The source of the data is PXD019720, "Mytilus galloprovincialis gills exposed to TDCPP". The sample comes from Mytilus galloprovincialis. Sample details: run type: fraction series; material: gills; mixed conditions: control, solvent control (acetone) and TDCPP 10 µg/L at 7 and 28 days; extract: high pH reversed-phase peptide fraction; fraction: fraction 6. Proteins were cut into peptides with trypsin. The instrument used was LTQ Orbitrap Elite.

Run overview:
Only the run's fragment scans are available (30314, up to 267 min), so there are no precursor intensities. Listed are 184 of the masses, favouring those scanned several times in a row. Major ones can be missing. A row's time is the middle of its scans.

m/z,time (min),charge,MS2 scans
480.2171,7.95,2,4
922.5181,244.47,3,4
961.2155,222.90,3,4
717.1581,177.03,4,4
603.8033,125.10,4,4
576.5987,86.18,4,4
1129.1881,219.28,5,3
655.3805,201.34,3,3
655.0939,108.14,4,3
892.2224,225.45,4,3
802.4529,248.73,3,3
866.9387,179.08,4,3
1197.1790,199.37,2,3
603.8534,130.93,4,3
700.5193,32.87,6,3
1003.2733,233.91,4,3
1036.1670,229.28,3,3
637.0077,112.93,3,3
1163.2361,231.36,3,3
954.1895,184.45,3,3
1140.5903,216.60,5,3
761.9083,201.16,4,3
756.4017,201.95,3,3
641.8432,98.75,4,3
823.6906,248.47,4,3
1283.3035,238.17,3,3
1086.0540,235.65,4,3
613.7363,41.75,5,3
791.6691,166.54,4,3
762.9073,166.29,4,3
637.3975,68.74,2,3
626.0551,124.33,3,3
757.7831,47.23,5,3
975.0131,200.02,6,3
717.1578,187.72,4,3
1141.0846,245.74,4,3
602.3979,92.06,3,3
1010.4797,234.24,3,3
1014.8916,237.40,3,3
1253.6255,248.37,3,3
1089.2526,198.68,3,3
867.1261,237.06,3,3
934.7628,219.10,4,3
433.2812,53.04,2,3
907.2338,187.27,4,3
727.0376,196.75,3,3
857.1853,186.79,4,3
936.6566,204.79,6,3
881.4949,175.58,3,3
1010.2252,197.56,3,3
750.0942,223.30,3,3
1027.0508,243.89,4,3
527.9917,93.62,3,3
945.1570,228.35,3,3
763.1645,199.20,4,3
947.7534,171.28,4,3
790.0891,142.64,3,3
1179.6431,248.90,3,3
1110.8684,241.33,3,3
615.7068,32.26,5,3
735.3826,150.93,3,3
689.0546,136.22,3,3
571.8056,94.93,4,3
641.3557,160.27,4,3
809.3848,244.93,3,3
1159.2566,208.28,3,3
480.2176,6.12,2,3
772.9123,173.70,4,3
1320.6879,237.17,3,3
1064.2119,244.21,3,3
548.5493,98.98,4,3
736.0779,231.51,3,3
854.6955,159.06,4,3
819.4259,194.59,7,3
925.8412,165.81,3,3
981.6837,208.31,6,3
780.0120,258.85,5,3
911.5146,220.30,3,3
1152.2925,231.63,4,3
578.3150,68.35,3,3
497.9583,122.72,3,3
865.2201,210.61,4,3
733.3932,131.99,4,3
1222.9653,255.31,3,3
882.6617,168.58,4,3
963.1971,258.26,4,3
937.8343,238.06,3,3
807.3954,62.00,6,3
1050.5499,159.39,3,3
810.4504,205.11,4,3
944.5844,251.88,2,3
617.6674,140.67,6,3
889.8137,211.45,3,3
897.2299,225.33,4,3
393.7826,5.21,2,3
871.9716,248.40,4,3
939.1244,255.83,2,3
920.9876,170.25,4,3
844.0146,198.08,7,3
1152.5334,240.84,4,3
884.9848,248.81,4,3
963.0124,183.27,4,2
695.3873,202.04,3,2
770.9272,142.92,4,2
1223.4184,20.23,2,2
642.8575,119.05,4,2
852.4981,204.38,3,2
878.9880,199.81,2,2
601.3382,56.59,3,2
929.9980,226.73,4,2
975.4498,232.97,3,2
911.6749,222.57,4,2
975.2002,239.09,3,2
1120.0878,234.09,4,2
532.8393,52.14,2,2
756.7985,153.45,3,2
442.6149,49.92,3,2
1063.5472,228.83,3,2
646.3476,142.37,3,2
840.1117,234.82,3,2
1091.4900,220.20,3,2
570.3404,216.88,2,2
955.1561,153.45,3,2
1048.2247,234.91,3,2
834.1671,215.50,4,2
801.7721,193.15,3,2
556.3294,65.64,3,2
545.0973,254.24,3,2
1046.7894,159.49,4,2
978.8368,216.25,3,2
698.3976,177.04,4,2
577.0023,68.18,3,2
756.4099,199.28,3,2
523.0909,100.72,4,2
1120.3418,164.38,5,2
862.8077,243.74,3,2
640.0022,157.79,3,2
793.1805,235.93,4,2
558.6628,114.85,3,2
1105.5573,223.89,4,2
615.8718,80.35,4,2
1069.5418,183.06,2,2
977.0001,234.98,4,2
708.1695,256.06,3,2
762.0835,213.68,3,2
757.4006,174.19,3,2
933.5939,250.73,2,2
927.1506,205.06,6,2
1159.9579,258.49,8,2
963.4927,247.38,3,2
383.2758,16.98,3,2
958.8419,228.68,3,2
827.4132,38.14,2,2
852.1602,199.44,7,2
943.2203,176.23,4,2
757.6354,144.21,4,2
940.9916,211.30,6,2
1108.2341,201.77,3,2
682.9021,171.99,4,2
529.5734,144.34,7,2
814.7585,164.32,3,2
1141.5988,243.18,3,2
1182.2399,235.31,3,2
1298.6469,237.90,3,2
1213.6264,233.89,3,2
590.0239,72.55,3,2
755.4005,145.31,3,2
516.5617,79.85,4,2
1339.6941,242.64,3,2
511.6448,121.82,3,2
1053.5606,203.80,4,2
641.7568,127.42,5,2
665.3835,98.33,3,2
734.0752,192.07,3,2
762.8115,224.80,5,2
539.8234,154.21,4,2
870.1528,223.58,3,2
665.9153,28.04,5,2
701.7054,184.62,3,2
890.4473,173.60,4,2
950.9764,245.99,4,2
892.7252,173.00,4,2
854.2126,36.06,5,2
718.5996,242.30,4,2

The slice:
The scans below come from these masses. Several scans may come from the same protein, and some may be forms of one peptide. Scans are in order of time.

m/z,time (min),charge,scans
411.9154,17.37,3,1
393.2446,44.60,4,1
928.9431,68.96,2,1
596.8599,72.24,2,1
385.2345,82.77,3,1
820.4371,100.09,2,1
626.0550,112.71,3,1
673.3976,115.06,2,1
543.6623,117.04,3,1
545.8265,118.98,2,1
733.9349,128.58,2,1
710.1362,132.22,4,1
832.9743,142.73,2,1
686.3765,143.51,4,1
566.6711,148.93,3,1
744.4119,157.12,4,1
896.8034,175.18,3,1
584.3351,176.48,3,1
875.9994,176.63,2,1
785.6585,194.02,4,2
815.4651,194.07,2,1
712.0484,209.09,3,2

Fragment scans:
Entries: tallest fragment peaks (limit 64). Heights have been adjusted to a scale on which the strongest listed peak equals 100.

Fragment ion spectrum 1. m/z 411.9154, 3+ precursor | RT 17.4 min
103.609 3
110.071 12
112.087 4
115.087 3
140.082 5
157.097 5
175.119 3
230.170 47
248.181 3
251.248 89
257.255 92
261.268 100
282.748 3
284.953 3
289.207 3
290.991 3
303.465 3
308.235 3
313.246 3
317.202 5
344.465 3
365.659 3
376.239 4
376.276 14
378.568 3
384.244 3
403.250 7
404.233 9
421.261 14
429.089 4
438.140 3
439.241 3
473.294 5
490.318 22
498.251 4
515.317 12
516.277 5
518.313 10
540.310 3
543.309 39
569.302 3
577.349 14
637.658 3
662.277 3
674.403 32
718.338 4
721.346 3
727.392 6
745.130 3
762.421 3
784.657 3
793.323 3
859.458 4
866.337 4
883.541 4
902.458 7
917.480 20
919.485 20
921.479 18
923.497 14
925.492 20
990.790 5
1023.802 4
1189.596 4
Top hit: (+229.16)-SSRPSNK(+229.16), probability 0.95
Fragment assignments:
103.609 3 ?
110.071 12 ?
112.087 4 Imm-R-NH3
115.087 3 ?
140.082 5 ?
157.097 5 ?
175.119 3 ?
230.170 47 whole tag
248.181 3 ?
251.248 89 ?
257.255 92 ?
261.268 100 ?
282.748 3 ?
284.953 3 ?
289.207 3 a1
290.991 3 ?
303.465 3 ?
308.235 3 ?
313.246 3 ?
317.202 5 b1
344.465 3 ?
365.659 3 ?
376.239 4 a2
376.276 14 y1
378.568 3 ?
384.244 3 ?
403.250 7 ?
404.233 9 b2
421.261 14 ?
429.089 4 ?
438.140 3 ?
439.241 3 ?
473.294 5 y2-NH3
490.318 22 y2
498.251 4 ?
515.317 12 ?
516.277 5 ?
518.313 10 ?
540.310 3 ?
543.309 39 b3-NH3
569.302 3 ?
577.349 14 y3
637.658 3 ?
662.277 3 ?
674.403 32 y4
718.338 4 ?
721.346 3 ?
727.392 6 b5-NH3
745.130 3 ?
762.421 3 ?
784.657 3 ?
793.323 3 ?
859.458 4 ?
866.337 4 ?
883.541 4 ?
902.458 7 ?
917.480 20 ?
919.485 20 ?
921.479 18 ?
923.497 14 ?
925.492 20 ?
990.790 5 ?
1023.802 4 ?
1189.596 4 ?

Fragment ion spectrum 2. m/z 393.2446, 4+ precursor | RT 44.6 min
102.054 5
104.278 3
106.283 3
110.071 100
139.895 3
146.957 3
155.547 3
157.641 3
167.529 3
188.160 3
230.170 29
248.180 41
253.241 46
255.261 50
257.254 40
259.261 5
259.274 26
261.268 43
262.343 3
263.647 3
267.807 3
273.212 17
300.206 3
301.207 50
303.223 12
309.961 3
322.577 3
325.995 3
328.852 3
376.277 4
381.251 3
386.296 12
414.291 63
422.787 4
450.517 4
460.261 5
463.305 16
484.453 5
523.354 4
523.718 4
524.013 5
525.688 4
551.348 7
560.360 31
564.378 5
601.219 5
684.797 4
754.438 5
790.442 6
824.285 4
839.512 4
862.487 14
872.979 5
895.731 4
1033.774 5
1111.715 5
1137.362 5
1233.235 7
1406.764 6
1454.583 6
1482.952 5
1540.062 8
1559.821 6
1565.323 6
Top hit: no peptide assigned

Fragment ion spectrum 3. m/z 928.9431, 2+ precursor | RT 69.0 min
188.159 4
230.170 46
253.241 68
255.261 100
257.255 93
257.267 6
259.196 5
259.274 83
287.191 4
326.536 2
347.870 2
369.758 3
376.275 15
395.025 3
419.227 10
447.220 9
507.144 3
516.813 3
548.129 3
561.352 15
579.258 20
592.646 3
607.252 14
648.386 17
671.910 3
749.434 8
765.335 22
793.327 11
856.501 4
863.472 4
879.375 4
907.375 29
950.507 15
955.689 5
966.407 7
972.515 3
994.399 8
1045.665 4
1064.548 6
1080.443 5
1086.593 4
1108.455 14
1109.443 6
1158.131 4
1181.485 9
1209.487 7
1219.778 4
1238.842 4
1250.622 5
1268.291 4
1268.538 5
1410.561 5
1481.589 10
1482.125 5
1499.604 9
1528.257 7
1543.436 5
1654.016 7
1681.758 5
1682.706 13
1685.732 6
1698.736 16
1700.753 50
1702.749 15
Top hit: (+229.16)-GC(+57.02)C(+57.02)WNSNTSGGAK(+229.16), probability 0.99
Fragment assignments:
188.159 4 ?
230.170 46 whole tag
253.241 68 ?
255.261 100 ?
257.255 93 ?
257.267 6 ?
259.196 5 a1
259.274 83 ?
287.191 4 b1
326.536 2 ?
347.870 2 ?
369.758 3 ?
376.275 15 y1
395.025 3 ?
419.227 10 a2
447.220 9 b2
507.144 3 int C(+57.02)C(+57.02)W
516.813 3 ?
548.129 3 ?
561.352 15 y4
579.258 20 a3
592.646 3 ?
607.252 14 b3
648.386 17 y5
671.910 3 ?
749.434 8 y6
765.335 22 a4
793.327 11 b4
856.501 4 ?
863.472 4 y7
879.375 4 a5
907.375 29 b5
950.507 15 y8
955.689 5 ?
966.407 7 a6
972.515 3 ?
994.399 8 b6
1045.665 4 ?
1064.548 6 y9
1080.443 5 a7
1086.593 4 ?
1108.455 14 b7
1109.443 6 ?
1158.131 4 ?
1181.485 9 ?
1209.487 7 b8
1219.778 4 ?
1238.842 4 ?
1250.622 5 y10
1268.291 4 ?
1268.538 5 ?
1410.561 5 b11
1481.589 10 b12
1482.125 5 ?
1499.604 9 ?
1528.257 7 ?
1543.436 5 ?
1654.016 7 ?
1681.758 5 ?
1682.706 13 ?
1685.732 6 ?
1698.736 16 ?
1700.753 50 ?
1702.749 15 ?

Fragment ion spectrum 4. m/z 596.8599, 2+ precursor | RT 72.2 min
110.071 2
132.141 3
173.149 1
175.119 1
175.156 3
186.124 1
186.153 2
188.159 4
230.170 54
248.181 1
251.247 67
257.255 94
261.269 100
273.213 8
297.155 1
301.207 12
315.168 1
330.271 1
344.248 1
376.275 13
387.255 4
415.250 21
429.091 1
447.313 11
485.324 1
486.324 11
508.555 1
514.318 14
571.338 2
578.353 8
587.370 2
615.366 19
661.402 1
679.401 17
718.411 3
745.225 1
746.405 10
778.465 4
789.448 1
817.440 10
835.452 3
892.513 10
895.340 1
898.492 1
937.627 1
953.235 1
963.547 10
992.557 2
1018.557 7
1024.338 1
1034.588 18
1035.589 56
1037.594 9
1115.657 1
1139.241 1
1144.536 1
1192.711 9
Top hit: (+229.16)-ANVTMAK(+229.16), probability 0.99
Fragment assignments:
110.071 2 ?
132.141 3 ?
173.149 1 ?
175.119 1 ?
175.156 3 ?
186.124 1 ?
186.153 2 ?
188.159 4 ?
230.170 54 whole tag
248.181 1 ?
251.247 67 ?
257.255 94 ?
261.269 100 ?
273.213 8 a1
297.155 1 int NVT-H2O
301.207 12 b1
315.168 1 int NVT
330.271 1 ?
344.248 1 ?
376.275 13 y1
387.255 4 a2
415.250 21 b2
429.091 1 ?
447.313 11 y2
485.324 1 ?
486.324 11 a3
508.555 1 ?
514.318 14 b3
571.338 2 ?
578.353 8 y3
587.370 2 a4
615.366 19 b4
661.402 1 ?
679.401 17 y4
718.411 3 a5
745.225 1 ?
746.405 10 b5
778.465 4 y5
789.448 1 a6
817.440 10 b6
835.452 3 ?
892.513 10 y6
895.340 1 ?
898.492 1 ?
937.627 1 ?
953.235 1 ?
963.547 10 ?
992.557 2 ?
1018.557 7 ?
1024.338 1 ?
1034.588 18 ?
1035.589 56 ?
1037.594 9 ?
1115.657 1 ?
1139.241 1 ?
1144.536 1 ?
1192.711 9 p

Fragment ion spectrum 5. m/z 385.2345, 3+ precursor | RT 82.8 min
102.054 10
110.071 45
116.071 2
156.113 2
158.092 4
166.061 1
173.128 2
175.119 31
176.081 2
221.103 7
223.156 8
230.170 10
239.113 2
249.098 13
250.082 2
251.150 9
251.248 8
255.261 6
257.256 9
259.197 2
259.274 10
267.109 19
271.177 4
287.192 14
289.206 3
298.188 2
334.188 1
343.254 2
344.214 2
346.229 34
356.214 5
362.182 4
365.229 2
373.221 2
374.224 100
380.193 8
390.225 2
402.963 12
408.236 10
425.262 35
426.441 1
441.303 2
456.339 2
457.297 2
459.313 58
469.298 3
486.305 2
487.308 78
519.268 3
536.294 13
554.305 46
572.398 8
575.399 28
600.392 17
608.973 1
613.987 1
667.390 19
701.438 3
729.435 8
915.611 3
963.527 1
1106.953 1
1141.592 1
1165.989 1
Top hit: (+229.16)-GSLLEHLR, probability 0.99
Fragment assignments:
102.054 10 Imm-E
110.071 45 Imm-H
116.071 2 ?
156.113 2 ?
158.092 4 y1-NH3
166.061 1 ?
173.128 2 ?
175.119 31 y1
176.081 2 ?
221.103 7 ?
223.156 8 int HL-CO
230.170 10 whole tag
239.113 2 int EH-CO
249.098 13 int EH-H2O
250.082 2 ?
251.150 9 int HL
251.248 8 ?
255.261 6 ?
257.256 9 ?
259.197 2 a1
259.274 10 ?
267.109 19 int EH
271.177 4 y2-NH3
287.192 14 b1
289.206 3 ?
298.188 2 ?
334.188 1 ?
343.254 2 ?
344.214 2 ?
346.229 34 a2
356.214 5 b2-H2O
362.182 4 int LEH-H2O
365.229 2 ?
373.221 2 ?
374.224 100 b2
380.193 8 int LEH
390.225 2 ?
402.963 12 ?
408.236 10 y3-NH3
425.262 35 y3
426.441 1 ?
441.303 2 ?
456.339 2 ?
457.297 2 ?
459.313 58 a3
469.298 3 b3-H2O
486.305 2 ?
487.308 78 b3
519.268 3 ?
536.294 13 y4-H2O
554.305 46 y4
572.398 8 a4
575.399 28 ?
600.392 17 b4
608.973 1 ?
613.987 1 ?
667.390 19 y5
701.438 3 a5
729.435 8 b5
915.611 3 ?
963.527 1 ?
1106.953 1 ?
1141.592 1 ?
1165.989 1 ?

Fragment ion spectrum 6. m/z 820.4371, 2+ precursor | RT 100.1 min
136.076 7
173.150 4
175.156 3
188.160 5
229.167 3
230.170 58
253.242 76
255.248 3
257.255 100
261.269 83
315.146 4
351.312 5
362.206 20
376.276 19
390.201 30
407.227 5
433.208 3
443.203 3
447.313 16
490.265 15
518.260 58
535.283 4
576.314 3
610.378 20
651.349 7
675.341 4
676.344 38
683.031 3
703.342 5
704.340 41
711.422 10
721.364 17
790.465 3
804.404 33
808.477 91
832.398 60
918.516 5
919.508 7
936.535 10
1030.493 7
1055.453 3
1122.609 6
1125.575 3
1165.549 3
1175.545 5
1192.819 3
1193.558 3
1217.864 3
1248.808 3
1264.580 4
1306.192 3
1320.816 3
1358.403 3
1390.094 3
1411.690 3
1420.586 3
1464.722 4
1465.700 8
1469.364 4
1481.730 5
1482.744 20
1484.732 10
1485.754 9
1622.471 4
Top hit: (+229.16)-C(+57.02)QWQPTYAK(+229.16), probability 0.99
Fragment assignments:
136.076 7 Imm-Y
173.150 4 ?
175.156 3 ?
188.160 5 ?
229.167 3 ?
230.170 58 whole tag
253.242 76 ?
255.248 3 ?
257.255 100 ?
261.269 83 ?
315.146 4 int QW
351.312 5 ?
362.206 20 a1
376.276 19 y1
390.201 30 b1
407.227 5 ?
433.208 3 int PTYA
443.203 3 int QWQ
447.313 16 y2
490.265 15 a2
518.260 58 b2
535.283 4 ?
576.314 3 ?
610.378 20 y3
651.349 7 ?
675.341 4 ?
676.344 38 a3
683.031 3 ?
703.342 5 ?
704.340 41 b3
711.422 10 y4
721.364 17 ?
790.465 3 y5-H2O
804.404 33 a4
808.477 91 y5
832.398 60 b4
918.516 5 y6-H2O
919.508 7 y6-NH3
936.535 10 y6
1030.493 7 b6
1055.453 3 ?
1122.609 6 y7
1125.575 3 ?
1165.549 3 ?
1175.545 5 b7-H2O
1192.819 3 ?
1193.558 3 b7
1217.864 3 ?
1248.808 3 ?
1264.580 4 ?
1306.192 3 ?
1320.816 3 ?
1358.403 3 ?
1390.094 3 ?
1411.690 3 ?
1420.586 3 ?
1464.722 4 ?
1465.700 8 ?
1469.364 4 ?
1481.730 5 ?
1482.744 20 ?
1484.732 10 ?
1485.754 9 ?
1622.471 4 ?

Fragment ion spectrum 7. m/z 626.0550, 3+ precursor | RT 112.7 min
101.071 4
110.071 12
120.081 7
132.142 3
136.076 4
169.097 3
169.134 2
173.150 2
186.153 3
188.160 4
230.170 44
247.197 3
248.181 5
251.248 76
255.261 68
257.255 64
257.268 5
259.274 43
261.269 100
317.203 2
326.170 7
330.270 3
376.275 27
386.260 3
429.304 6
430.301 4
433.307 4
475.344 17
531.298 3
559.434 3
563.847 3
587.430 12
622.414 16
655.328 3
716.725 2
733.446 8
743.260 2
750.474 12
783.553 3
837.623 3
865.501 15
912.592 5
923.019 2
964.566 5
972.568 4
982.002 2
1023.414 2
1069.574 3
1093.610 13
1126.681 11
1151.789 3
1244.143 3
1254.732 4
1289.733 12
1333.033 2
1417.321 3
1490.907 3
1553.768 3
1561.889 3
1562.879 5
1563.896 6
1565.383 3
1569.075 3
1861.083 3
Top hit: (+229.16)-K(+229.16)PVEVDQFVK(+229.16), probability 0.99
Fragment assignments:
101.071 4 Imm-Q
110.071 12 ?
120.081 7 Imm-F
132.142 3 ?
136.076 4 ?
169.097 3 ?
169.134 2 ?
173.150 2 ?
186.153 3 ?
188.160 4 ?
230.170 44 whole tag
247.197 3 ?
248.181 5 ?
251.248 76 ?
255.261 68 ?
257.255 64 ?
257.268 5 ?
259.274 43 ?
261.269 100 ?
317.203 2 ?
326.170 7 int PVE
330.270 3 ?
376.275 27 y1
386.260 3 ?
429.304 6 ?
430.301 4 ?
433.307 4 ?
475.344 17 y2
531.298 3 ?
559.434 3 a1
563.847 3 b6(2+)
587.430 12 b1
622.414 16 y3
655.328 3 ?
716.725 2 ?
733.446 8 y4-NH3
743.260 2 ?
750.474 12 y4
783.553 3 b3
837.623 3 ?
865.501 15 y5
912.592 5 b4
923.019 2 ?
964.566 5 y6
972.568 4 ?
982.002 2 ?
1023.414 2 ?
1069.574 3 ?
1093.610 13 y7
1126.681 11 b6
1151.789 3 ?
1244.143 3 ?
1254.732 4 b7
1289.733 12 y9
1333.033 2 ?
1417.321 3 ?
1490.907 3 ?
1553.768 3 ?
1561.889 3 ?
1562.879 5 ?
1563.896 6 ?
1565.383 3 ?
1569.075 3 ?
1861.083 3 ?

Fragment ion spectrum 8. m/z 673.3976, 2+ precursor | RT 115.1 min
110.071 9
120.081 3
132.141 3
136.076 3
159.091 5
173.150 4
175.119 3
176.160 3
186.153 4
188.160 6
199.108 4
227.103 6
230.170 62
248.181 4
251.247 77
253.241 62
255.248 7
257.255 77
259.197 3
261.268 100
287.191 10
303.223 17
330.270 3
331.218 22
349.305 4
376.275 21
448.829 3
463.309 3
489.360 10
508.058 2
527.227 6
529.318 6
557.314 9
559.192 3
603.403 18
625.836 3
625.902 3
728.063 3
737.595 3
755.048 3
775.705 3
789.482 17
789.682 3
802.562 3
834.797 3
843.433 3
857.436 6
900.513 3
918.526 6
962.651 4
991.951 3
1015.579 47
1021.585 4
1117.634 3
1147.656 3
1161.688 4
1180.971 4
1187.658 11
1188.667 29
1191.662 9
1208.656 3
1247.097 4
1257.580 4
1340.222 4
Top hit: (+229.16)-TPEWNLK(+229.16), probability 0.99
Fragment assignments:
110.071 9 ?
120.081 3 ?
132.141 3 ?
136.076 3 ?
159.091 5 Imm-W
173.150 4 ?
175.119 3 ?
176.160 3 ?
186.153 4 ?
188.160 6 ?
199.108 4 ?
227.103 6 ?
230.170 62 whole tag
248.181 4 ?
251.247 77 ?
253.241 62 ?
255.248 7 ?
257.255 77 ?
259.197 3 ?
261.268 100 ?
287.191 10 ?
303.223 17 a1
330.270 3 ?
331.218 22 b1
349.305 4 ?
376.275 21 y1
448.829 3 ?
463.309 3 ?
489.360 10 y2
508.058 2 ?
527.227 6 int PEWN
529.318 6 a3
557.314 9 b3
559.192 3 ?
603.403 18 y3
625.836 3 ?
625.902 3 ?
728.063 3 ?
737.595 3 ?
755.048 3 ?
775.705 3 ?
789.482 17 y4
789.682 3 ?
802.562 3 ?
834.797 3 ?
843.433 3 ?
857.436 6 b5
900.513 3 y5-H2O
918.526 6 y5
962.651 4 ?
991.951 3 ?
1015.579 47 y6
1021.585 4 ?
1117.634 3 ?
1147.656 3 ?
1161.688 4 ?
1180.971 4 ?
1187.658 11 ?
1188.667 29 ?
1191.662 9 ?
1208.656 3 ?
1247.097 4 ?
1257.580 4 ?
1340.222 4 ?

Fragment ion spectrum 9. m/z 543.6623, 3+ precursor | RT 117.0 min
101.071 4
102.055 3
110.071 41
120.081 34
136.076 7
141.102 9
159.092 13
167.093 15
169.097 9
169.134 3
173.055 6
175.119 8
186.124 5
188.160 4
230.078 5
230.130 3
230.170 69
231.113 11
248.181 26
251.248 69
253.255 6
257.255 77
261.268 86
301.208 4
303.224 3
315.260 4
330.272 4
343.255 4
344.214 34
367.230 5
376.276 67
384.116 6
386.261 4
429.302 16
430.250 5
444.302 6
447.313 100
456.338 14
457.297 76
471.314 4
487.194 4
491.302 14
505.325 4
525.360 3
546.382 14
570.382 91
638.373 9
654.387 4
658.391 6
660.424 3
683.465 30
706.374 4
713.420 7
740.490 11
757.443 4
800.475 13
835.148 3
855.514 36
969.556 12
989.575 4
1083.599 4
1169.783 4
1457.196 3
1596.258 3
Top hit: (+229.16)-NILIGDNNVAK(+229.16), probability 0.99
Fragment assignments:
101.071 4 ?
102.055 3 ?
110.071 41 ?
120.081 34 ?
136.076 7 ?
141.102 9 ?
159.092 13 ?
167.093 15 ?
169.097 9 ?
169.134 3 ?
173.055 6 int GD
175.119 8 ?
186.124 5 ?
188.160 4 ?
230.078 5 int DN
230.130 3 ?
230.170 69 whole tag
231.113 11 ?
248.181 26 ?
251.248 69 ?
253.255 6 ?
257.255 77 ?
261.268 86 ?
301.208 4 ?
303.224 3 ?
315.260 4 ?
330.272 4 ?
343.255 4 ?
344.214 34 b1
367.230 5 ?
376.276 67 y1
384.116 6 ?
386.261 4 ?
429.302 16 a2
430.250 5 ?
444.302 6 ?
447.313 100 y2
456.338 14 ?
457.297 76 b2
471.314 4 ?
487.194 4 ?
491.302 14 ?
505.325 4 ?
525.360 3 ?
546.382 14 y3
570.382 91 b3
638.373 9 ?
654.387 4 ?
658.391 6 ?
660.424 3 y4
683.465 30 b4
706.374 4 ?
713.420 7 ?
740.490 11 b5
757.443 4 y5-NH3
800.475 13 ?
835.148 3 ?
855.514 36 b6
969.556 12 b7
989.575 4 ?
1083.599 4 b8
1169.783 4 ?
1457.196 3 ?
1596.258 3 ?

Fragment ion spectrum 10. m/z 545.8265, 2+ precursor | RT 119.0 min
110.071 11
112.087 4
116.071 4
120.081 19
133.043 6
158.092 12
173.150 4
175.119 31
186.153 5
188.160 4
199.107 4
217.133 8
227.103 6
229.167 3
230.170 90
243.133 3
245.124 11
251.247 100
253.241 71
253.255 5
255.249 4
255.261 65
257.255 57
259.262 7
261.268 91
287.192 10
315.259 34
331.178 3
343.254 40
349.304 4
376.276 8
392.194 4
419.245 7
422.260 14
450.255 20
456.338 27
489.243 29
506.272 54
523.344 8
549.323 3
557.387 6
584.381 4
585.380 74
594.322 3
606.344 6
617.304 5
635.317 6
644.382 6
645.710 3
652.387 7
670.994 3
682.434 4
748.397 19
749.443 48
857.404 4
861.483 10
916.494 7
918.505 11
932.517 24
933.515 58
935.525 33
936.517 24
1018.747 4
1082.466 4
Top hit: (+229.16)-IIEPFSR, probability 0.95
Fragment assignments:
110.071 11 ?
112.087 4 Imm-R-NH3
116.071 4 ?
120.081 19 Imm-F
133.043 6 ?
158.092 12 y1-NH3
173.150 4 ?
175.119 31 y1
186.153 5 ?
188.160 4 ?
199.107 4 ?
217.133 8 ?
227.103 6 ?
229.167 3 ?
230.170 90 whole tag
243.133 3 ?
245.124 11 y2-NH3
251.247 100 ?
253.241 71 ?
253.255 5 ?
255.249 4 ?
255.261 65 ?
257.255 57 ?
259.262 7 ?
261.268 91 ?
287.192 10 ?
315.259 34 a1
331.178 3 ?
343.254 40 b1
349.304 4 ?
376.276 8 ?
392.194 4 y3-NH3
419.245 7 ?
422.260 14 ?
450.255 20 ?
456.338 27 b2
489.243 29 y4-NH3
506.272 54 y4
523.344 8 ?
549.323 3 ?
557.387 6 a3
584.381 4 ?
585.380 74 b3
594.322 3 ?
606.344 6 ?
617.304 5 y5-H2O
635.317 6 y5
644.382 6 ?
645.710 3 ?
652.387 7 ?
670.994 3 ?
682.434 4 b4
748.397 19 y6
749.443 48 ?
857.404 4 ?
861.483 10 ?
916.494 7 ?
918.505 11 ?
932.517 24 ?
933.515 58 ?
935.525 33 ?
936.517 24 ?
1018.747 4 ?
1082.466 4 ?

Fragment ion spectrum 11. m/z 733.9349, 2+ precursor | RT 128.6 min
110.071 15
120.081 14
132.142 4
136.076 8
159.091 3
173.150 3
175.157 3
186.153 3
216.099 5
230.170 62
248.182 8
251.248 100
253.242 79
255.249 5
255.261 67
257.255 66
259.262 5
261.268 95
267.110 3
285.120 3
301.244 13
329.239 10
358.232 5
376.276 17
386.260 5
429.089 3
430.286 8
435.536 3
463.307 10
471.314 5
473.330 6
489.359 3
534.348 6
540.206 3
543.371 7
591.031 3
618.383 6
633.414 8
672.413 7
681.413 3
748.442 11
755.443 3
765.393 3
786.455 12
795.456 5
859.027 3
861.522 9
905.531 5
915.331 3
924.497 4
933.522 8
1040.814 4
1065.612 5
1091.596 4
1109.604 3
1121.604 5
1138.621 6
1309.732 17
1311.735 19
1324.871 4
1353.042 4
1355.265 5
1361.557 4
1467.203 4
Top hit: (+229.16)-VTLENFASK(+229.16), probability 0.99
Fragment assignments:
110.071 15 ?
120.081 14 Imm-F
132.142 4 ?
136.076 8 ?
159.091 3 ?
173.150 3 ?
175.157 3 ?
186.153 3 ?
216.099 5 ?
230.170 62 whole tag
248.182 8 ?
251.248 100 ?
253.242 79 ?
255.249 5 ?
255.261 67 ?
257.255 66 ?
259.262 5 ?
261.268 95 ?
267.110 3 ?
285.120 3 ?
301.244 13 a1
329.239 10 b1
358.232 5 ?
376.276 17 y1
386.260 5 ?
429.089 3 ?
430.286 8 b2
435.536 3 ?
463.307 10 y2
471.314 5 ?
473.330 6 ?
489.359 3 ?
534.348 6 y3
540.206 3 ?
543.371 7 b3
591.031 3 ?
618.383 6 ?
633.414 8 ?
672.413 7 b4
681.413 3 y4
748.442 11 ?
755.443 3 ?
765.393 3 ?
786.455 12 b5
795.456 5 y5
859.027 3 ?
861.522 9 ?
905.531 5 a6
915.331 3 ?
924.497 4 y6
933.522 8 b6
1040.814 4 ?
1065.612 5 ?
1091.596 4 b8
1109.604 3 ?
1121.604 5 y8-NH3
1138.621 6 y8
1309.732 17 ?
1311.735 19 ?
1324.871 4 ?
1353.042 4 ?
1355.265 5 ?
1361.557 4 ?
1467.203 4 ?

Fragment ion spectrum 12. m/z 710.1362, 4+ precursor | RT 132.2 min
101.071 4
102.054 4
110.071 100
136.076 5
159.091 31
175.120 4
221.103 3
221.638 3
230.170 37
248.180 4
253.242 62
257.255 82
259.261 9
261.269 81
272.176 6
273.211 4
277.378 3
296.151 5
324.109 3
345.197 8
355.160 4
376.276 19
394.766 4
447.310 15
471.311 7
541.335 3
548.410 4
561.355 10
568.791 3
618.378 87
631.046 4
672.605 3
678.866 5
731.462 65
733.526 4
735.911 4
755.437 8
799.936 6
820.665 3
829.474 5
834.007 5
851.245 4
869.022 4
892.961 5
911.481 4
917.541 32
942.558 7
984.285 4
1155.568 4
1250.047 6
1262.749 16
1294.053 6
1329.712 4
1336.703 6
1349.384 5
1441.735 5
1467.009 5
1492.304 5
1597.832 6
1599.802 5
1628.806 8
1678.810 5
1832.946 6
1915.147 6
Top hit: (+229.16)-DYK(+229.16)EGFGTLQGEHWLGNAK(+229.16), probability 0.99
Fragment assignments:
101.071 4 Imm-Q
102.054 4 Imm-E
110.071 100 Imm-H
136.076 5 Imm-Y
159.091 31 Imm-W
175.120 4 ?
221.103 3 ?
221.638 3 ?
230.170 37 whole tag
248.180 4 ?
253.242 62 ?
257.255 82 ?
259.261 9 ?
261.269 81 ?
272.176 6 ?
273.211 4 ?
277.378 3 ?
296.151 5 ?
324.109 3 ?
345.197 8 b1
355.160 4 ?
376.276 19 y1
394.766 4 ?
447.310 15 y2
471.311 7 ?
541.335 3 ?
548.410 4 ?
561.355 10 y3
568.791 3 ?
618.378 87 y4
631.046 4 ?
672.605 3 ?
678.866 5 b8(2+)
731.462 65 y5
733.526 4 ?
735.911 4 ?
755.437 8 ?
799.936 6 ?
820.665 3 ?
829.474 5 ?
834.007 5 ?
851.245 4 ?
869.022 4 ?
892.961 5 ?
911.481 4 ?
917.541 32 y6
942.558 7 ?
984.285 4 ?
1155.568 4 ?
1250.047 6 ?
1262.749 16 ?
1294.053 6 ?
1329.712 4 ?
1336.703 6 ?
1349.384 5 ?
1441.735 5 ?
1467.009 5 ?
1492.304 5 ?
1597.832 6 ?
1599.802 5 ?
1628.806 8 ?
1678.810 5 ?
1832.946 6 ?
1915.147 6 ?

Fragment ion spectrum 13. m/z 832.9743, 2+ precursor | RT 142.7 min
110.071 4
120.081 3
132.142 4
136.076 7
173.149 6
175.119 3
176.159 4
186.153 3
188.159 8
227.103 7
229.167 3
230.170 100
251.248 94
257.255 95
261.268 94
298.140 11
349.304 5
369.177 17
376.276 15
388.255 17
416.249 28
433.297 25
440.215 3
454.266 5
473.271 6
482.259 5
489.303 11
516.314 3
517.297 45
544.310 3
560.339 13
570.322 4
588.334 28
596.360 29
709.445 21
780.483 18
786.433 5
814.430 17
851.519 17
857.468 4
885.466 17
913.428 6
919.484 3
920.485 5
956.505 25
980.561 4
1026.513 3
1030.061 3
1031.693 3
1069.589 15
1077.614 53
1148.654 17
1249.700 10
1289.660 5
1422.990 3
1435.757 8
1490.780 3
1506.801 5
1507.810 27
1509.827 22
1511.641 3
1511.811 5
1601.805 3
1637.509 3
Top hit: (+229.16)-WTAPEAALYGK(+229.16), probability 0.99
Fragment assignments:
110.071 4 ?
120.081 3 ?
132.142 4 ?
136.076 7 Imm-Y
173.149 6 ?
175.119 3 ?
176.159 4 ?
186.153 3 ?
188.159 8 ?
227.103 7 int PE
229.167 3 ?
230.170 100 whole tag
251.248 94 ?
257.255 95 ?
261.268 94 ?
298.140 11 int APE
349.304 5 ?
369.177 17 int APEA
376.276 15 y1
388.255 17 a1
416.249 28 b1
433.297 25 y2
440.215 3 ?
454.266 5 ?
473.271 6 ?
482.259 5 int PEAAL
489.303 11 a2
516.314 3 ?
517.297 45 b2
544.310 3 ?
560.339 13 a3
570.322 4 b3-H2O
588.334 28 b3
596.360 29 y3
709.445 21 y4
780.483 18 y5
786.433 5 a5
814.430 17 b5
851.519 17 y6
857.468 4 a6
885.466 17 b6
913.428 6 ?
919.484 3 ?
920.485 5 ?
956.505 25 b7
980.561 4 y7
1026.513 3 ?
1030.061 3 ?
1031.693 3 ?
1069.589 15 b8
1077.614 53 y8
1148.654 17 y9
1249.700 10 y10
1289.660 5 ?
1422.990 3 ?
1435.757 8 ?
1490.780 3 ?
1506.801 5 ?
1507.810 27 ?
1509.827 22 ?
1511.641 3 ?
1511.811 5 ?
1601.805 3 ?
1637.509 3 ?

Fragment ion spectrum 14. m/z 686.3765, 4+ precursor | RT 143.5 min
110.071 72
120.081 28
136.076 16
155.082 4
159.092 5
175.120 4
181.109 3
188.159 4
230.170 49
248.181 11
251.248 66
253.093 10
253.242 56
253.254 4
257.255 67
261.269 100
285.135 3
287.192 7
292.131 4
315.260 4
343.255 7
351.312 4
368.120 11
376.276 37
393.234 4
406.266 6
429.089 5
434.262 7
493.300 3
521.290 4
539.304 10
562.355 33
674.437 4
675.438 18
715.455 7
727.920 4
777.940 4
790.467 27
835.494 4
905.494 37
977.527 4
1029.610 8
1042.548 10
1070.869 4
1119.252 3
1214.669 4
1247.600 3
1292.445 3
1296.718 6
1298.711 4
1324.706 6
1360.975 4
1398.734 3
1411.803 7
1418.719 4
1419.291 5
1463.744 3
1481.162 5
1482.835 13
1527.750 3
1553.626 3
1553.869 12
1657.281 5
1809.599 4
Top hit: (+229.16)-YLK(+229.16)EQAYGAAFHDDLWK(+229.16), probability 0.99
Fragment assignments:
110.071 72 Imm-H
120.081 28 Imm-F
136.076 16 Imm-Y
155.082 4 ?
159.092 5 Imm-W
175.120 4 ?
181.109 3 ?
188.159 4 ?
230.170 49 whole tag
248.181 11 ?
251.248 66 ?
253.093 10 ?
253.242 56 ?
253.254 4 ?
257.255 67 ?
261.269 100 ?
285.135 3 ?
287.192 7 ?
292.131 4 int AYG
315.260 4 ?
343.255 7 ?
351.312 4 ?
368.120 11 int HDD
376.276 37 y1
393.234 4 b1
406.266 6 ?
429.089 5 ?
434.262 7 ?
493.300 3 ?
521.290 4 ?
539.304 10 ?
562.355 33 y2
674.437 4 ?
675.438 18 y3
715.455 7 ?
727.920 4 ?
777.940 4 ?
790.467 27 y4
835.494 4 ?
905.494 37 y5
977.527 4 ?
1029.610 8 ?
1042.548 10 y6
1070.869 4 ?
1119.252 3 ?
1214.669 4 ?
1247.600 3 ?
1292.445 3 ?
1296.718 6 ?
1298.711 4 ?
1324.706 6 ?
1360.975 4 ?
1398.734 3 ?
1411.803 7 b8
1418.719 4 ?
1419.291 5 ?
1463.744 3 ?
1481.162 5 ?
1482.835 13 b9
1527.750 3 ?
1553.626 3 ?
1553.869 12 b10
1657.281 5 ?
1809.599 4 ?

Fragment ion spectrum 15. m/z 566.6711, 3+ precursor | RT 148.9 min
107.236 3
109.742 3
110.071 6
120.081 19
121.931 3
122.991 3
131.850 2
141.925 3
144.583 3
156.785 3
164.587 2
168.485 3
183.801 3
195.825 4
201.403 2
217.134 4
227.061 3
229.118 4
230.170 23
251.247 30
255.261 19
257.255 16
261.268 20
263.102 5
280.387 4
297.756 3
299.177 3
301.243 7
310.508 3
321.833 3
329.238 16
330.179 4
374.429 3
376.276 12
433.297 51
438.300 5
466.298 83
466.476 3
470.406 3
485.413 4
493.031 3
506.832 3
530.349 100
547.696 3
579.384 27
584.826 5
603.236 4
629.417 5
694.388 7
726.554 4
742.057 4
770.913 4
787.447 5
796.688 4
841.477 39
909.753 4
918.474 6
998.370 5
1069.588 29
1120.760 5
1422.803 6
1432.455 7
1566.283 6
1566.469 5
Top hit: (+229.16)-VHLFDIDVPGK(+229.16), probability 0.99
Fragment assignments:
107.236 3 ?
109.742 3 ?
110.071 6 Imm-H
120.081 19 Imm-F
121.931 3 ?
122.991 3 ?
131.850 2 ?
141.925 3 ?
144.583 3 ?
156.785 3 ?
164.587 2 ?
168.485 3 ?
183.801 3 ?
195.825 4 ?
201.403 2 ?
217.134 4 ?
227.061 3 ?
229.118 4 int DI
230.170 23 whole tag
251.247 30 ?
255.261 19 ?
257.255 16 ?
261.268 20 ?
263.102 5 int FD
280.387 4 ?
297.756 3 ?
299.177 3 ?
301.243 7 a1
310.508 3 ?
321.833 3 ?
329.238 16 b1
330.179 4 ?
374.429 3 ?
376.276 12 y1
433.297 51 y2
438.300 5 a2
466.298 83 b2
466.476 3 ?
470.406 3 ?
485.413 4 ?
493.031 3 ?
506.832 3 ?
530.349 100 y3
547.696 3 ?
579.384 27 b3
584.826 5 b8(2+)
603.236 4 ?
629.417 5 y4
694.388 7 ?
726.554 4 ?
742.057 4 ?
770.913 4 ?
787.447 5 ?
796.688 4 ?
841.477 39 b5
909.753 4 ?
918.474 6 ?
998.370 5 ?
1069.588 29 b7
1120.760 5 ?
1422.803 6 ?
1432.455 7 ?
1566.283 6 ?
1566.469 5 ?

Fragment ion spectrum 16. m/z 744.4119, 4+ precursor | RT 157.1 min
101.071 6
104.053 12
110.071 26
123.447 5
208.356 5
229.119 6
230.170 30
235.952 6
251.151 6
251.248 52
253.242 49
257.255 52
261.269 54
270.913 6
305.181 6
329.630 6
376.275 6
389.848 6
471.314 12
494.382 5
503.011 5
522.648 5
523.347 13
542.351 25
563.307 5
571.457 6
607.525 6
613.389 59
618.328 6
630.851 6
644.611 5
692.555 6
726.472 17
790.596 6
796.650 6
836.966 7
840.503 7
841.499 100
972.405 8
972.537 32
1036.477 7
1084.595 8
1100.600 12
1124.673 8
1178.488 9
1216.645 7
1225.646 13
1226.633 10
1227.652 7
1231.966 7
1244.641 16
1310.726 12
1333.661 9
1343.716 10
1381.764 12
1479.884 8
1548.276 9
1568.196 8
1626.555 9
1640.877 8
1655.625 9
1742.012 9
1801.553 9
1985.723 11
Top hit: (+229.16)-LQAALDMQSGVLHAADEK(+229.16)DFK(+229.16), probability 0.99
Fragment assignments:
101.071 6 Imm-Q
104.053 12 Imm-M
110.071 26 Imm-H
123.447 5 ?
208.356 5 ?
229.119 6 int LD
230.170 30 whole tag
235.952 6 ?
251.151 6 int LH
251.248 52 ?
253.242 49 ?
257.255 52 ?
261.269 54 ?
270.913 6 ?
305.181 6 ?
329.630 6 ?
376.275 6 y1
389.848 6 ?
471.314 12 b2
494.382 5 ?
503.011 5 ?
522.648 5 ?
523.347 13 y2
542.351 25 b3
563.307 5 ?
571.457 6 ?
607.525 6 ?
613.389 59 b4
618.328 6 ?
630.851 6 ?
644.611 5 ?
692.555 6 ?
726.472 17 b5
790.596 6 ?
796.650 6 ?
836.966 7 ?
840.503 7 ?
841.499 100 b6
972.405 8 ?
972.537 32 b7
1036.477 7 ?
1084.595 8 ?
1100.600 12 b8
1124.673 8 y5
1178.488 9 ?
1216.645 7 ?
1225.646 13 ?
1226.633 10 b19(2+)
1227.652 7 ?
1231.966 7 ?
1244.641 16 b10
1310.726 12 y7
1333.661 9 ?
1343.716 10 b11
1381.764 12 y8
1479.884 8 ?
1548.276 9 ?
1568.196 8 ?
1626.555 9 ?
1640.877 8 ?
1655.625 9 ?
1742.012 9 ?
1801.553 9 ?
1985.723 11 ?

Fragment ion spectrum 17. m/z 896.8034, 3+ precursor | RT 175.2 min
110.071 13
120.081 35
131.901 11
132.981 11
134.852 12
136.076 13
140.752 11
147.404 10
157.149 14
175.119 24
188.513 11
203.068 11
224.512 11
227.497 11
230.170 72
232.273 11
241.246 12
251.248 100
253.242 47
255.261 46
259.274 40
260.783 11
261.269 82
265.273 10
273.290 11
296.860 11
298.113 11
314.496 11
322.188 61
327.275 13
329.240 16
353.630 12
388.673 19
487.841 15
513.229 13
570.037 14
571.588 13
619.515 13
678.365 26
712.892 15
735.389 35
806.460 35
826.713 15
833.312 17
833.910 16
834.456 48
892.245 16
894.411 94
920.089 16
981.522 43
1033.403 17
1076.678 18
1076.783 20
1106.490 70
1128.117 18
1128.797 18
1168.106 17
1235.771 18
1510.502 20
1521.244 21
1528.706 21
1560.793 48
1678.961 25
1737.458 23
Top hit: (+229.16)-VGYEGVFFPK(+229.16)PDSPC(+57.02)LDFR, probability 0.98
Fragment assignments:
110.071 13 ?
120.081 35 Imm-F
131.901 11 ?
132.981 11 ?
134.852 12 ?
136.076 13 Imm-Y
140.752 11 ?
147.404 10 ?
157.149 14 ?
175.119 24 y1
188.513 11 ?
203.068 11 ?
224.512 11 ?
227.497 11 ?
230.170 72 whole tag
232.273 11 ?
241.246 12 ?
251.248 100 ?
253.242 47 ?
255.261 46 ?
259.274 40 ?
260.783 11 ?
261.269 82 ?
265.273 10 ?
273.290 11 ?
296.860 11 ?
298.113 11 ?
314.496 11 ?
322.188 61 y2
327.275 13 ?
329.240 16 b1
353.630 12 ?
388.673 19 ?
487.841 15 ?
513.229 13 ?
570.037 14 ?
571.588 13 ?
619.515 13 ?
678.365 26 b4
712.892 15 ?
735.389 35 b5
806.460 35 a6
826.713 15 ?
833.312 17 ?
833.910 16 ?
834.456 48 b6
892.245 16 ?
894.411 94 y7
920.089 16 ?
981.522 43 b7
1033.403 17 ?
1076.678 18 ?
1076.783 20 ?
1106.490 70 y9
1128.117 18 ?
1128.797 18 ?
1168.106 17 ?
1235.771 18 ?
1510.502 20 ?
1521.244 21 ?
1528.706 21 ?
1560.793 48 y11
1678.961 25 ?
1737.458 23 ?

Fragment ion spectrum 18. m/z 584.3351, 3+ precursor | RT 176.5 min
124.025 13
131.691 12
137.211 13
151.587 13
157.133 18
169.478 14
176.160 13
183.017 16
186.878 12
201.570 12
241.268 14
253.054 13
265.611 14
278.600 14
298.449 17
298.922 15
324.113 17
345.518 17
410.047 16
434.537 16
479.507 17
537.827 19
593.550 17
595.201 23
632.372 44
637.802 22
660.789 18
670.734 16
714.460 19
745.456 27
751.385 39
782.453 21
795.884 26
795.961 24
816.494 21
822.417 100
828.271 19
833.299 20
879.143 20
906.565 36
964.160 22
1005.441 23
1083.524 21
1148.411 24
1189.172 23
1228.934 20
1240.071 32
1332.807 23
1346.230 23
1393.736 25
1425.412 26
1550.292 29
Top hit: (+229.16)-QYTEALALGSSLLR, probability 0.90
Fragment assignments:
124.025 13 ?
131.691 12 ?
137.211 13 ?
151.587 13 ?
157.133 18 ?
169.478 14 ?
176.160 13 ?
183.017 16 ?
186.878 12 ?
201.570 12 ?
241.268 14 ?
253.054 13 ?
265.611 14 ?
278.600 14 ?
298.449 17 ?
298.922 15 ?
324.113 17 ?
345.518 17 ?
410.047 16 ?
434.537 16 ?
479.507 17 ?
537.827 19 ?
593.550 17 ?
595.201 23 ?
632.372 44 y6
637.802 22 ?
660.789 18 ?
670.734 16 ?
714.460 19 ?
745.456 27 y7
751.385 39 b4
782.453 21 ?
795.884 26 ?
795.961 24 ?
816.494 21 y8
822.417 100 b5
828.271 19 ?
833.299 20 ?
879.143 20 ?
906.565 36 ?
964.160 22 ?
1005.441 23 ?
1083.524 21 ?
1148.411 24 ?
1189.172 23 ?
1228.934 20 ?
1240.071 32 ?
1332.807 23 ?
1346.230 23 ?
1393.736 25 ?
1425.412 26 ?
1550.292 29 ?

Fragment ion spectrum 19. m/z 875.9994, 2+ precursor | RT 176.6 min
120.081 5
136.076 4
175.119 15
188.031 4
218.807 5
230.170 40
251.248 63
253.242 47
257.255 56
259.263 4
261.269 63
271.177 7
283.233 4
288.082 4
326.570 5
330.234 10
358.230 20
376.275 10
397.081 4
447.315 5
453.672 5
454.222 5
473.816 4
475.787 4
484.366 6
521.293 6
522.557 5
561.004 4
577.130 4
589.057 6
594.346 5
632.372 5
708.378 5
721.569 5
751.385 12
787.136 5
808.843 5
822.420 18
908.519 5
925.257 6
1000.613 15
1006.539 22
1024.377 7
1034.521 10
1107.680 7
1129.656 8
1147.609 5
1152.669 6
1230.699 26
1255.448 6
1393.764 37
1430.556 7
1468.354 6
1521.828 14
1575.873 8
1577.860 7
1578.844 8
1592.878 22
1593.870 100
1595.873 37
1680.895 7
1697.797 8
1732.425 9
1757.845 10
The same neutral mass as scan 18, at another charge and at about the same time. Shared peaks include scan 18's b4, b5 and y6.
Top hit: (+229.16)-QYTEALALGSSLLR, probability 0.99
Fragment assignments:
120.081 5 ?
136.076 4 Imm-Y
175.119 15 y1
188.031 4 ?
218.807 5 ?
230.170 40 whole tag
251.248 63 ?
253.242 47 ?
257.255 56 ?
259.263 4 ?
261.269 63 ?
271.177 7 y2-NH3
283.233 4 ?
288.082 4 ?
326.570 5 ?
330.234 10 a1
358.230 20 b1
376.275 10 ?
397.081 4 ?
447.315 5 ?
453.672 5 ?
454.222 5 ?
473.816 4 ?
475.787 4 ?
484.366 6 ?
521.293 6 b2
522.557 5 ?
561.004 4 ?
577.130 4 ?
589.057 6 ?
594.346 5 a3
632.372 5 y6
708.378 5 ?
721.569 5 ?
751.385 12 b4
787.136 5 ?
808.843 5 ?
822.420 18 b5
908.519 5 ?
925.257 6 ?
1000.613 15 y10
1006.539 22 b7
1024.377 7 ?
1034.521 10 ?
1107.680 7 ?
1129.656 8 y11
1147.609 5 ?
1152.669 6 ?
1230.699 26 y12
1255.448 6 ?
1393.764 37 y13
1430.556 7 ?
1468.354 6 ?
1521.828 14 ?
1575.873 8 ?
1577.860 7 ?
1578.844 8 ?
1592.878 22 ?
1593.870 100 ?
1595.873 37 ?
1680.895 7 ?
1697.797 8 ?
1732.425 9 ?
1757.845 10 ?

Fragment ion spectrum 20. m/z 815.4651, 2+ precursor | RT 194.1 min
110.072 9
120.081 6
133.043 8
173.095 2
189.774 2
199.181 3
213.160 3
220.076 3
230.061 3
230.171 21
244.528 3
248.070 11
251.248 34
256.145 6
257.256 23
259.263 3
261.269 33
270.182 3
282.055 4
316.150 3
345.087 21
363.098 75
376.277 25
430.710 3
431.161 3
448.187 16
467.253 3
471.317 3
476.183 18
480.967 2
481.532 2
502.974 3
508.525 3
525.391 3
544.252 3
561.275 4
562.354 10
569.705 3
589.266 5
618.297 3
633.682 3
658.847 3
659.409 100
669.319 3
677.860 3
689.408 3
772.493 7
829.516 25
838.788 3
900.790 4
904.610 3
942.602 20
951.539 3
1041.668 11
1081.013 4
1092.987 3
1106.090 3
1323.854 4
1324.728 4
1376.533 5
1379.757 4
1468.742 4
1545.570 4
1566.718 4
Top hit: C(+57.02)SDLIVLGLPWK(+229.16), probability 0.99
Fragment assignments:
110.072 9 ?
120.081 6 ?
133.043 8 a1
173.095 2 ?
189.774 2 ?
199.181 3 ?
213.160 3 int IV
220.076 3 a2
230.061 3 b2-H2O
230.171 21 whole tag
244.528 3 ?
248.070 11 b2
251.248 34 ?
256.145 6 ?
257.256 23 ?
259.263 3 ?
261.269 33 ?
270.182 3 int VLG
282.055 4 ?
316.150 3 int SDL
345.087 21 b3-H2O
363.098 75 b3
376.277 25 y1
430.710 3 ?
431.161 3 ?
448.187 16 a4
467.253 3 ?
471.317 3 ?
476.183 18 b4
480.967 2 ?
481.532 2 ?
502.974 3 ?
508.525 3 ?
525.391 3 ?
544.252 3 ?
561.275 4 a5
562.354 10 y2
569.705 3 ?
589.266 5 b5
618.297 3 ?
633.682 3 ?
658.847 3 ?
659.409 100 y3
669.319 3 ?
677.860 3 ?
689.408 3 ?
772.493 7 y4
829.516 25 y5
838.788 3 ?
900.790 4 ?
904.610 3 ?
942.602 20 y6
951.539 3 ?
1041.668 11 y7
1081.013 4 ?
1092.987 3 ?
1106.090 3 ?
1323.854 4 ?
1324.728 4 ?
1376.533 5 ?
1379.757 4 ?
1468.742 4 ?
1545.570 4 ?
1566.718 4 ?

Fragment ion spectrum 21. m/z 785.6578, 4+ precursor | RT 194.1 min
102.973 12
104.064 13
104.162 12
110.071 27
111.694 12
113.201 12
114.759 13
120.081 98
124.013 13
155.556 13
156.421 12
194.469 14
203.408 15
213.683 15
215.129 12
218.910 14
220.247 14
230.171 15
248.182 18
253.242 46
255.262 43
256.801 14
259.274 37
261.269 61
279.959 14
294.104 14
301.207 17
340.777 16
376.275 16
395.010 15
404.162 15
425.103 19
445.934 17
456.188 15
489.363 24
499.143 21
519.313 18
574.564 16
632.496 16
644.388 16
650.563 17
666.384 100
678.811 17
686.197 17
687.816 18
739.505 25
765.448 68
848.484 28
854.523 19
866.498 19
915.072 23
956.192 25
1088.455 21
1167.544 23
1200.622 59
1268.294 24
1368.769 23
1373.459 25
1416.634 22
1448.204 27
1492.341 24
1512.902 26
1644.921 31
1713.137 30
Top hit: (+229.16)-AFAFVTFADPEVSQSLC(+57.02)GEDHIIK(+229.16), probability 0.90
Fragment assignments:
102.973 12 ?
104.064 13 ?
104.162 12 ?
110.071 27 Imm-H
111.694 12 ?
113.201 12 ?
114.759 13 ?
120.081 98 Imm-F
124.013 13 ?
155.556 13 ?
156.421 12 ?
194.469 14 ?
203.408 15 ?
213.683 15 ?
215.129 12 ?
218.910 14 ?
220.247 14 ?
230.171 15 whole tag
248.182 18 ?
253.242 46 ?
255.262 43 ?
256.801 14 ?
259.274 37 ?
261.269 61 ?
279.959 14 ?
294.104 14 ?
301.207 17 b1
340.777 16 ?
376.275 16 y1
395.010 15 ?
404.162 15 ?
425.103 19 ?
445.934 17 ?
456.188 15 ?
489.363 24 y2
499.143 21 ?
519.313 18 b3
574.564 16 ?
632.496 16 ?
644.388 16 ?
650.563 17 ?
666.384 100 b4
678.811 17 ?
686.197 17 ?
687.816 18 ?
739.505 25 y4
765.448 68 b5
848.484 28 b6-H2O
854.523 19 y5
866.498 19 b6
915.072 23 ?
956.192 25 ?
1088.455 21 ?
1167.544 23 ?
1200.622 59 y8
1268.294 24 ?
1368.769 23 ?
1373.459 25 ?
1416.634 22 ?
1448.204 27 ?
1492.341 24 ?
1512.902 26 ?
1644.921 31 ?
1713.137 30 ?

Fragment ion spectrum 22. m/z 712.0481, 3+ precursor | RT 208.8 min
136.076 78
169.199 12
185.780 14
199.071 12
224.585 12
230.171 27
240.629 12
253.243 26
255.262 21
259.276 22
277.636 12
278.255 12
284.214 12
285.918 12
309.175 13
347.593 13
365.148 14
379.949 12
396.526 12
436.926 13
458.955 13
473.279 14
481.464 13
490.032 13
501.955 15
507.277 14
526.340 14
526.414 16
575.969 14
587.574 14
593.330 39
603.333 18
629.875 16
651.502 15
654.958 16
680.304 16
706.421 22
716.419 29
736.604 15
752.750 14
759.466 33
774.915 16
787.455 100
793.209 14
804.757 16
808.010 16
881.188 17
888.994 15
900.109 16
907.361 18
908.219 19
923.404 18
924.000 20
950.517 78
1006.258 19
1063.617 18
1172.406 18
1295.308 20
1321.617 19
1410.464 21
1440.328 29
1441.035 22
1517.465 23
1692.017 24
Top hit: (+229.16)-FPELAYIYSDLGC(+57.02)K(+229.16), probability 0.99
Fragment assignments:
136.076 78 Imm-Y
169.199 12 ?
185.780 14 ?
199.071 12 ?
224.585 12 ?
230.171 27 whole tag
240.629 12 ?
253.243 26 ?
255.262 21 ?
259.276 22 ?
277.636 12 ?
278.255 12 ?
284.214 12 ?
285.918 12 ?
309.175 13 ?
347.593 13 ?
365.148 14 ?
379.949 12 ?
396.526 12 ?
436.926 13 ?
458.955 13 ?
473.279 14 ?
481.464 13 ?
490.032 13 ?
501.955 15 ?
507.277 14 ?
526.340 14 ?
526.414 16 ?
575.969 14 ?
587.574 14 ?
593.330 39 y3
603.333 18 b3
629.875 16 ?
651.502 15 ?
654.958 16 ?
680.304 16 ?
706.421 22 y4
716.419 29 b4
736.604 15 ?
752.750 14 ?
759.466 33 a5
774.915 16 ?
787.455 100 b5
793.209 14 ?
804.757 16 ?
808.010 16 ?
881.188 17 ?
888.994 15 ?
900.109 16 ?
907.361 18 ?
908.219 19 ?
923.404 18 ?
924.000 20 ?
950.517 78 b6
1006.258 19 ?
1063.617 18 b7
1172.406 18 ?
1295.308 20 ?
1321.617 19 ?
1410.464 21 ?
1440.328 29 ?
1441.035 22 ?
1517.465 23 ?
1692.017 24 ?

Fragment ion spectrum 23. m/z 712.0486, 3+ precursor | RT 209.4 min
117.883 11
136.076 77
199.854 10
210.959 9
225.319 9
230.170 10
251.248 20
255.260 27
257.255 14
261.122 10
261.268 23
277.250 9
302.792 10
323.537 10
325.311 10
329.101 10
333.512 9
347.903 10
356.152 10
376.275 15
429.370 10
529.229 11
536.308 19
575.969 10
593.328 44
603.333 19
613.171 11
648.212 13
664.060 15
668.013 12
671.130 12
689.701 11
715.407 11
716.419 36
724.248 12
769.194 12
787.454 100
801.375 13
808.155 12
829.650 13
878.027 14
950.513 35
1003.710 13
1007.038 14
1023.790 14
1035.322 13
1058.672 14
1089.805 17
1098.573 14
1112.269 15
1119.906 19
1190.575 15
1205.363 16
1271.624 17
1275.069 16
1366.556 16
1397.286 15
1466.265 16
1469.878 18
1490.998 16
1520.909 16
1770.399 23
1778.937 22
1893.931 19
The same precursor as scan 22. The peaks in common include that scan's b3, b4, b5, b6 and y3.
Top hit: (+229.16)-FPELAYIYSDLGC(+57.02)K(+229.16), probability 0.99
Fragment assignments:
117.883 11 ?
136.076 77 Imm-Y
199.854 10 ?
210.959 9 ?
225.319 9 ?
230.170 10 whole tag
251.248 20 ?
255.260 27 ?
257.255 14 ?
261.122 10 ?
261.268 23 ?
277.250 9 ?
302.792 10 ?
323.537 10 ?
325.311 10 ?
329.101 10 ?
333.512 9 ?
347.903 10 ?
356.152 10 ?
376.275 15 y1
429.370 10 ?
529.229 11 ?
536.308 19 y2
575.969 10 ?
593.328 44 y3
603.333 19 b3
613.171 11 ?
648.212 13 ?
664.060 15 ?
668.013 12 ?
671.130 12 ?
689.701 11 ?
715.407 11 ?
716.419 36 b4
724.248 12 ?
769.194 12 ?
787.454 100 b5
801.375 13 ?
808.155 12 ?
829.650 13 ?
878.027 14 ?
950.513 35 b6
1003.710 13 ?
1007.038 14 ?
1023.790 14 ?
1035.322 13 ?
1058.672 14 ?
1089.805 17 ?
1098.573 14 ?
1112.269 15 ?
1119.906 19 ?
1190.575 15 ?
1205.363 16 ?
1271.624 17 ?
1275.069 16 ?
1366.556 16 ?
1397.286 15 ?
1466.265 16 ?
1469.878 18 ?
1490.998 16 ?
1520.909 16 ?
1770.399 23 ?
1778.937 22 ?
1893.931 19 ?

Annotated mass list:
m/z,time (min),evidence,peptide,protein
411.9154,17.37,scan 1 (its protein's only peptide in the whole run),(+229.16)-SSRPSNK(+229.16),a variant or close relative of Centriolin (A0A8B6DEI8) (rests on one peptide)
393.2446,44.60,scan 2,unknown,-
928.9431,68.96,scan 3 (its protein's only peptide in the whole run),(+229.16)-GC(+57.02)C(+57.02)WNSNTSGGAK(+229.16),P-type domain-containing protein (A0A8B6D9K2) (rests on one peptide)
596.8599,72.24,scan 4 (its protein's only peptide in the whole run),(+229.16)-ANVTMAK(+229.16),NADP-dependent oxidoreductase domain-containing protein (A0A8B6GIM7) (rests on one peptide)
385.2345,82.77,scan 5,(+229.16)-GSLLEHLR,Protein kinase domain-containing protein (A0A8B6HK49)
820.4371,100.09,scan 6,(+229.16)-C(+57.02)QWQPTYAK(+229.16),Uncharacterized protein (A0A8B6BYF3)
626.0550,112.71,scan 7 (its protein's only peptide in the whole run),(+229.16)-K(+229.16)PVEVDQFVK(+229.16),Double-stranded RNA-specific adenosine deaminase (A0A8B6FM14) (rests on one peptide)
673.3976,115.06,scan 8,(+229.16)-TPEWNLK(+229.16),TLDc domain-containing protein (A0A8B6CYY9)
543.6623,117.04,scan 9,(+229.16)-NILIGDNNVAK(+229.16),Protein kinase domain-containing protein (A0A8B6HK49)
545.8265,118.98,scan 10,(+229.16)-IIEPFSR,26S proteasome regulatory subunit N6 (A0A8B6CCJ8)
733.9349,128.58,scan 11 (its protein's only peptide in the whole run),(+229.16)-VTLENFASK(+229.16),VWFD domain-containing protein (A0A8B6EV62) (rests on one peptide)
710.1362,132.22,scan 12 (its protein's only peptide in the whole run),(+229.16)-DYK(+229.16)EGFGTLQGEHWLGNAK(+229.16),FREP2 (rests on one peptide)
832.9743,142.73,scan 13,(+229.16)-WTAPEAALYGK(+229.16),Protein kinase domain-containing protein (A0A8B6HK49)
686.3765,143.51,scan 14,(+229.16)-YLK(+229.16)EQAYGAAFHDDLWK(+229.16),Aminopeptidase (A0A8B6HNS1)
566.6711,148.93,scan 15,(+229.16)-VHLFDIDVPGK(+229.16),omega-amidase (A0A8B6EJM8)
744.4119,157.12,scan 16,(+229.16)-LQAALDMQSGVLHAADEK(+229.16)DFK(+229.16),26S proteasome regulatory subunit N6 (A0A8B6CCJ8)
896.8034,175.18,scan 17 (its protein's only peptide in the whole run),(+229.16)-VGYEGVFFPK(+229.16)PDSPC(+57.02)LDFR,Nocturnin (A0A3R5Q134) (rests on one peptide)
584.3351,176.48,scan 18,(+229.16)-QYTEALALGSSLLR,26S proteasome regulatory subunit N6 (A0A8B6CCJ8)
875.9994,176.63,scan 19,(+229.16)-QYTEALALGSSLLR,26S proteasome regulatory subunit N6 (A0A8B6CCJ8)
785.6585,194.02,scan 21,(+229.16)-AFAFVTFADPEVSQSLC(+57.02)GEDHIIK(+229.16),TAR DNA-binding protein 43 (A0A8B6E5C5)
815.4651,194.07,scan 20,C(+57.02)SDLIVLGLPWK(+229.16),TAR DNA-binding protein 43 (A0A8B6E5C5)
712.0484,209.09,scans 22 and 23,(+229.16)-FPELAYIYSDLGC(+57.02)K(+229.16),omega-amidase (A0A8B6EJM8)

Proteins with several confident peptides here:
- Scans 5, 9 and 13: 3 peptides of Protein kinase domain-containing protein (MGAL_10B046898, A0A8B6HK49). These scans cover residues 44-51, 91-101 and 128-138 of its 233 residues.
- Scans 10, 16, 18 and 19: 3 peptides of 26S proteasome regulatory subunit N6 (MGAL_10B067305, A0A8B6CCJ8). These scans cover residues 138-151, 202-222 and 334-340 of its 418 residues.
- Scans 15, 22 and 23: 2 peptides of omega-amidase (MGAL_10B002914, A0A8B6EJM8). These scans cover residues 112-122 and 157-170 of its 275 residues.
- Scans 20 and 21: 2 peptides of TAR DNA-binding protein 43 (MGAL_10B069397, A0A8B6E5C5). These scans cover residues 114-125 and 238-261 of its 448 residues.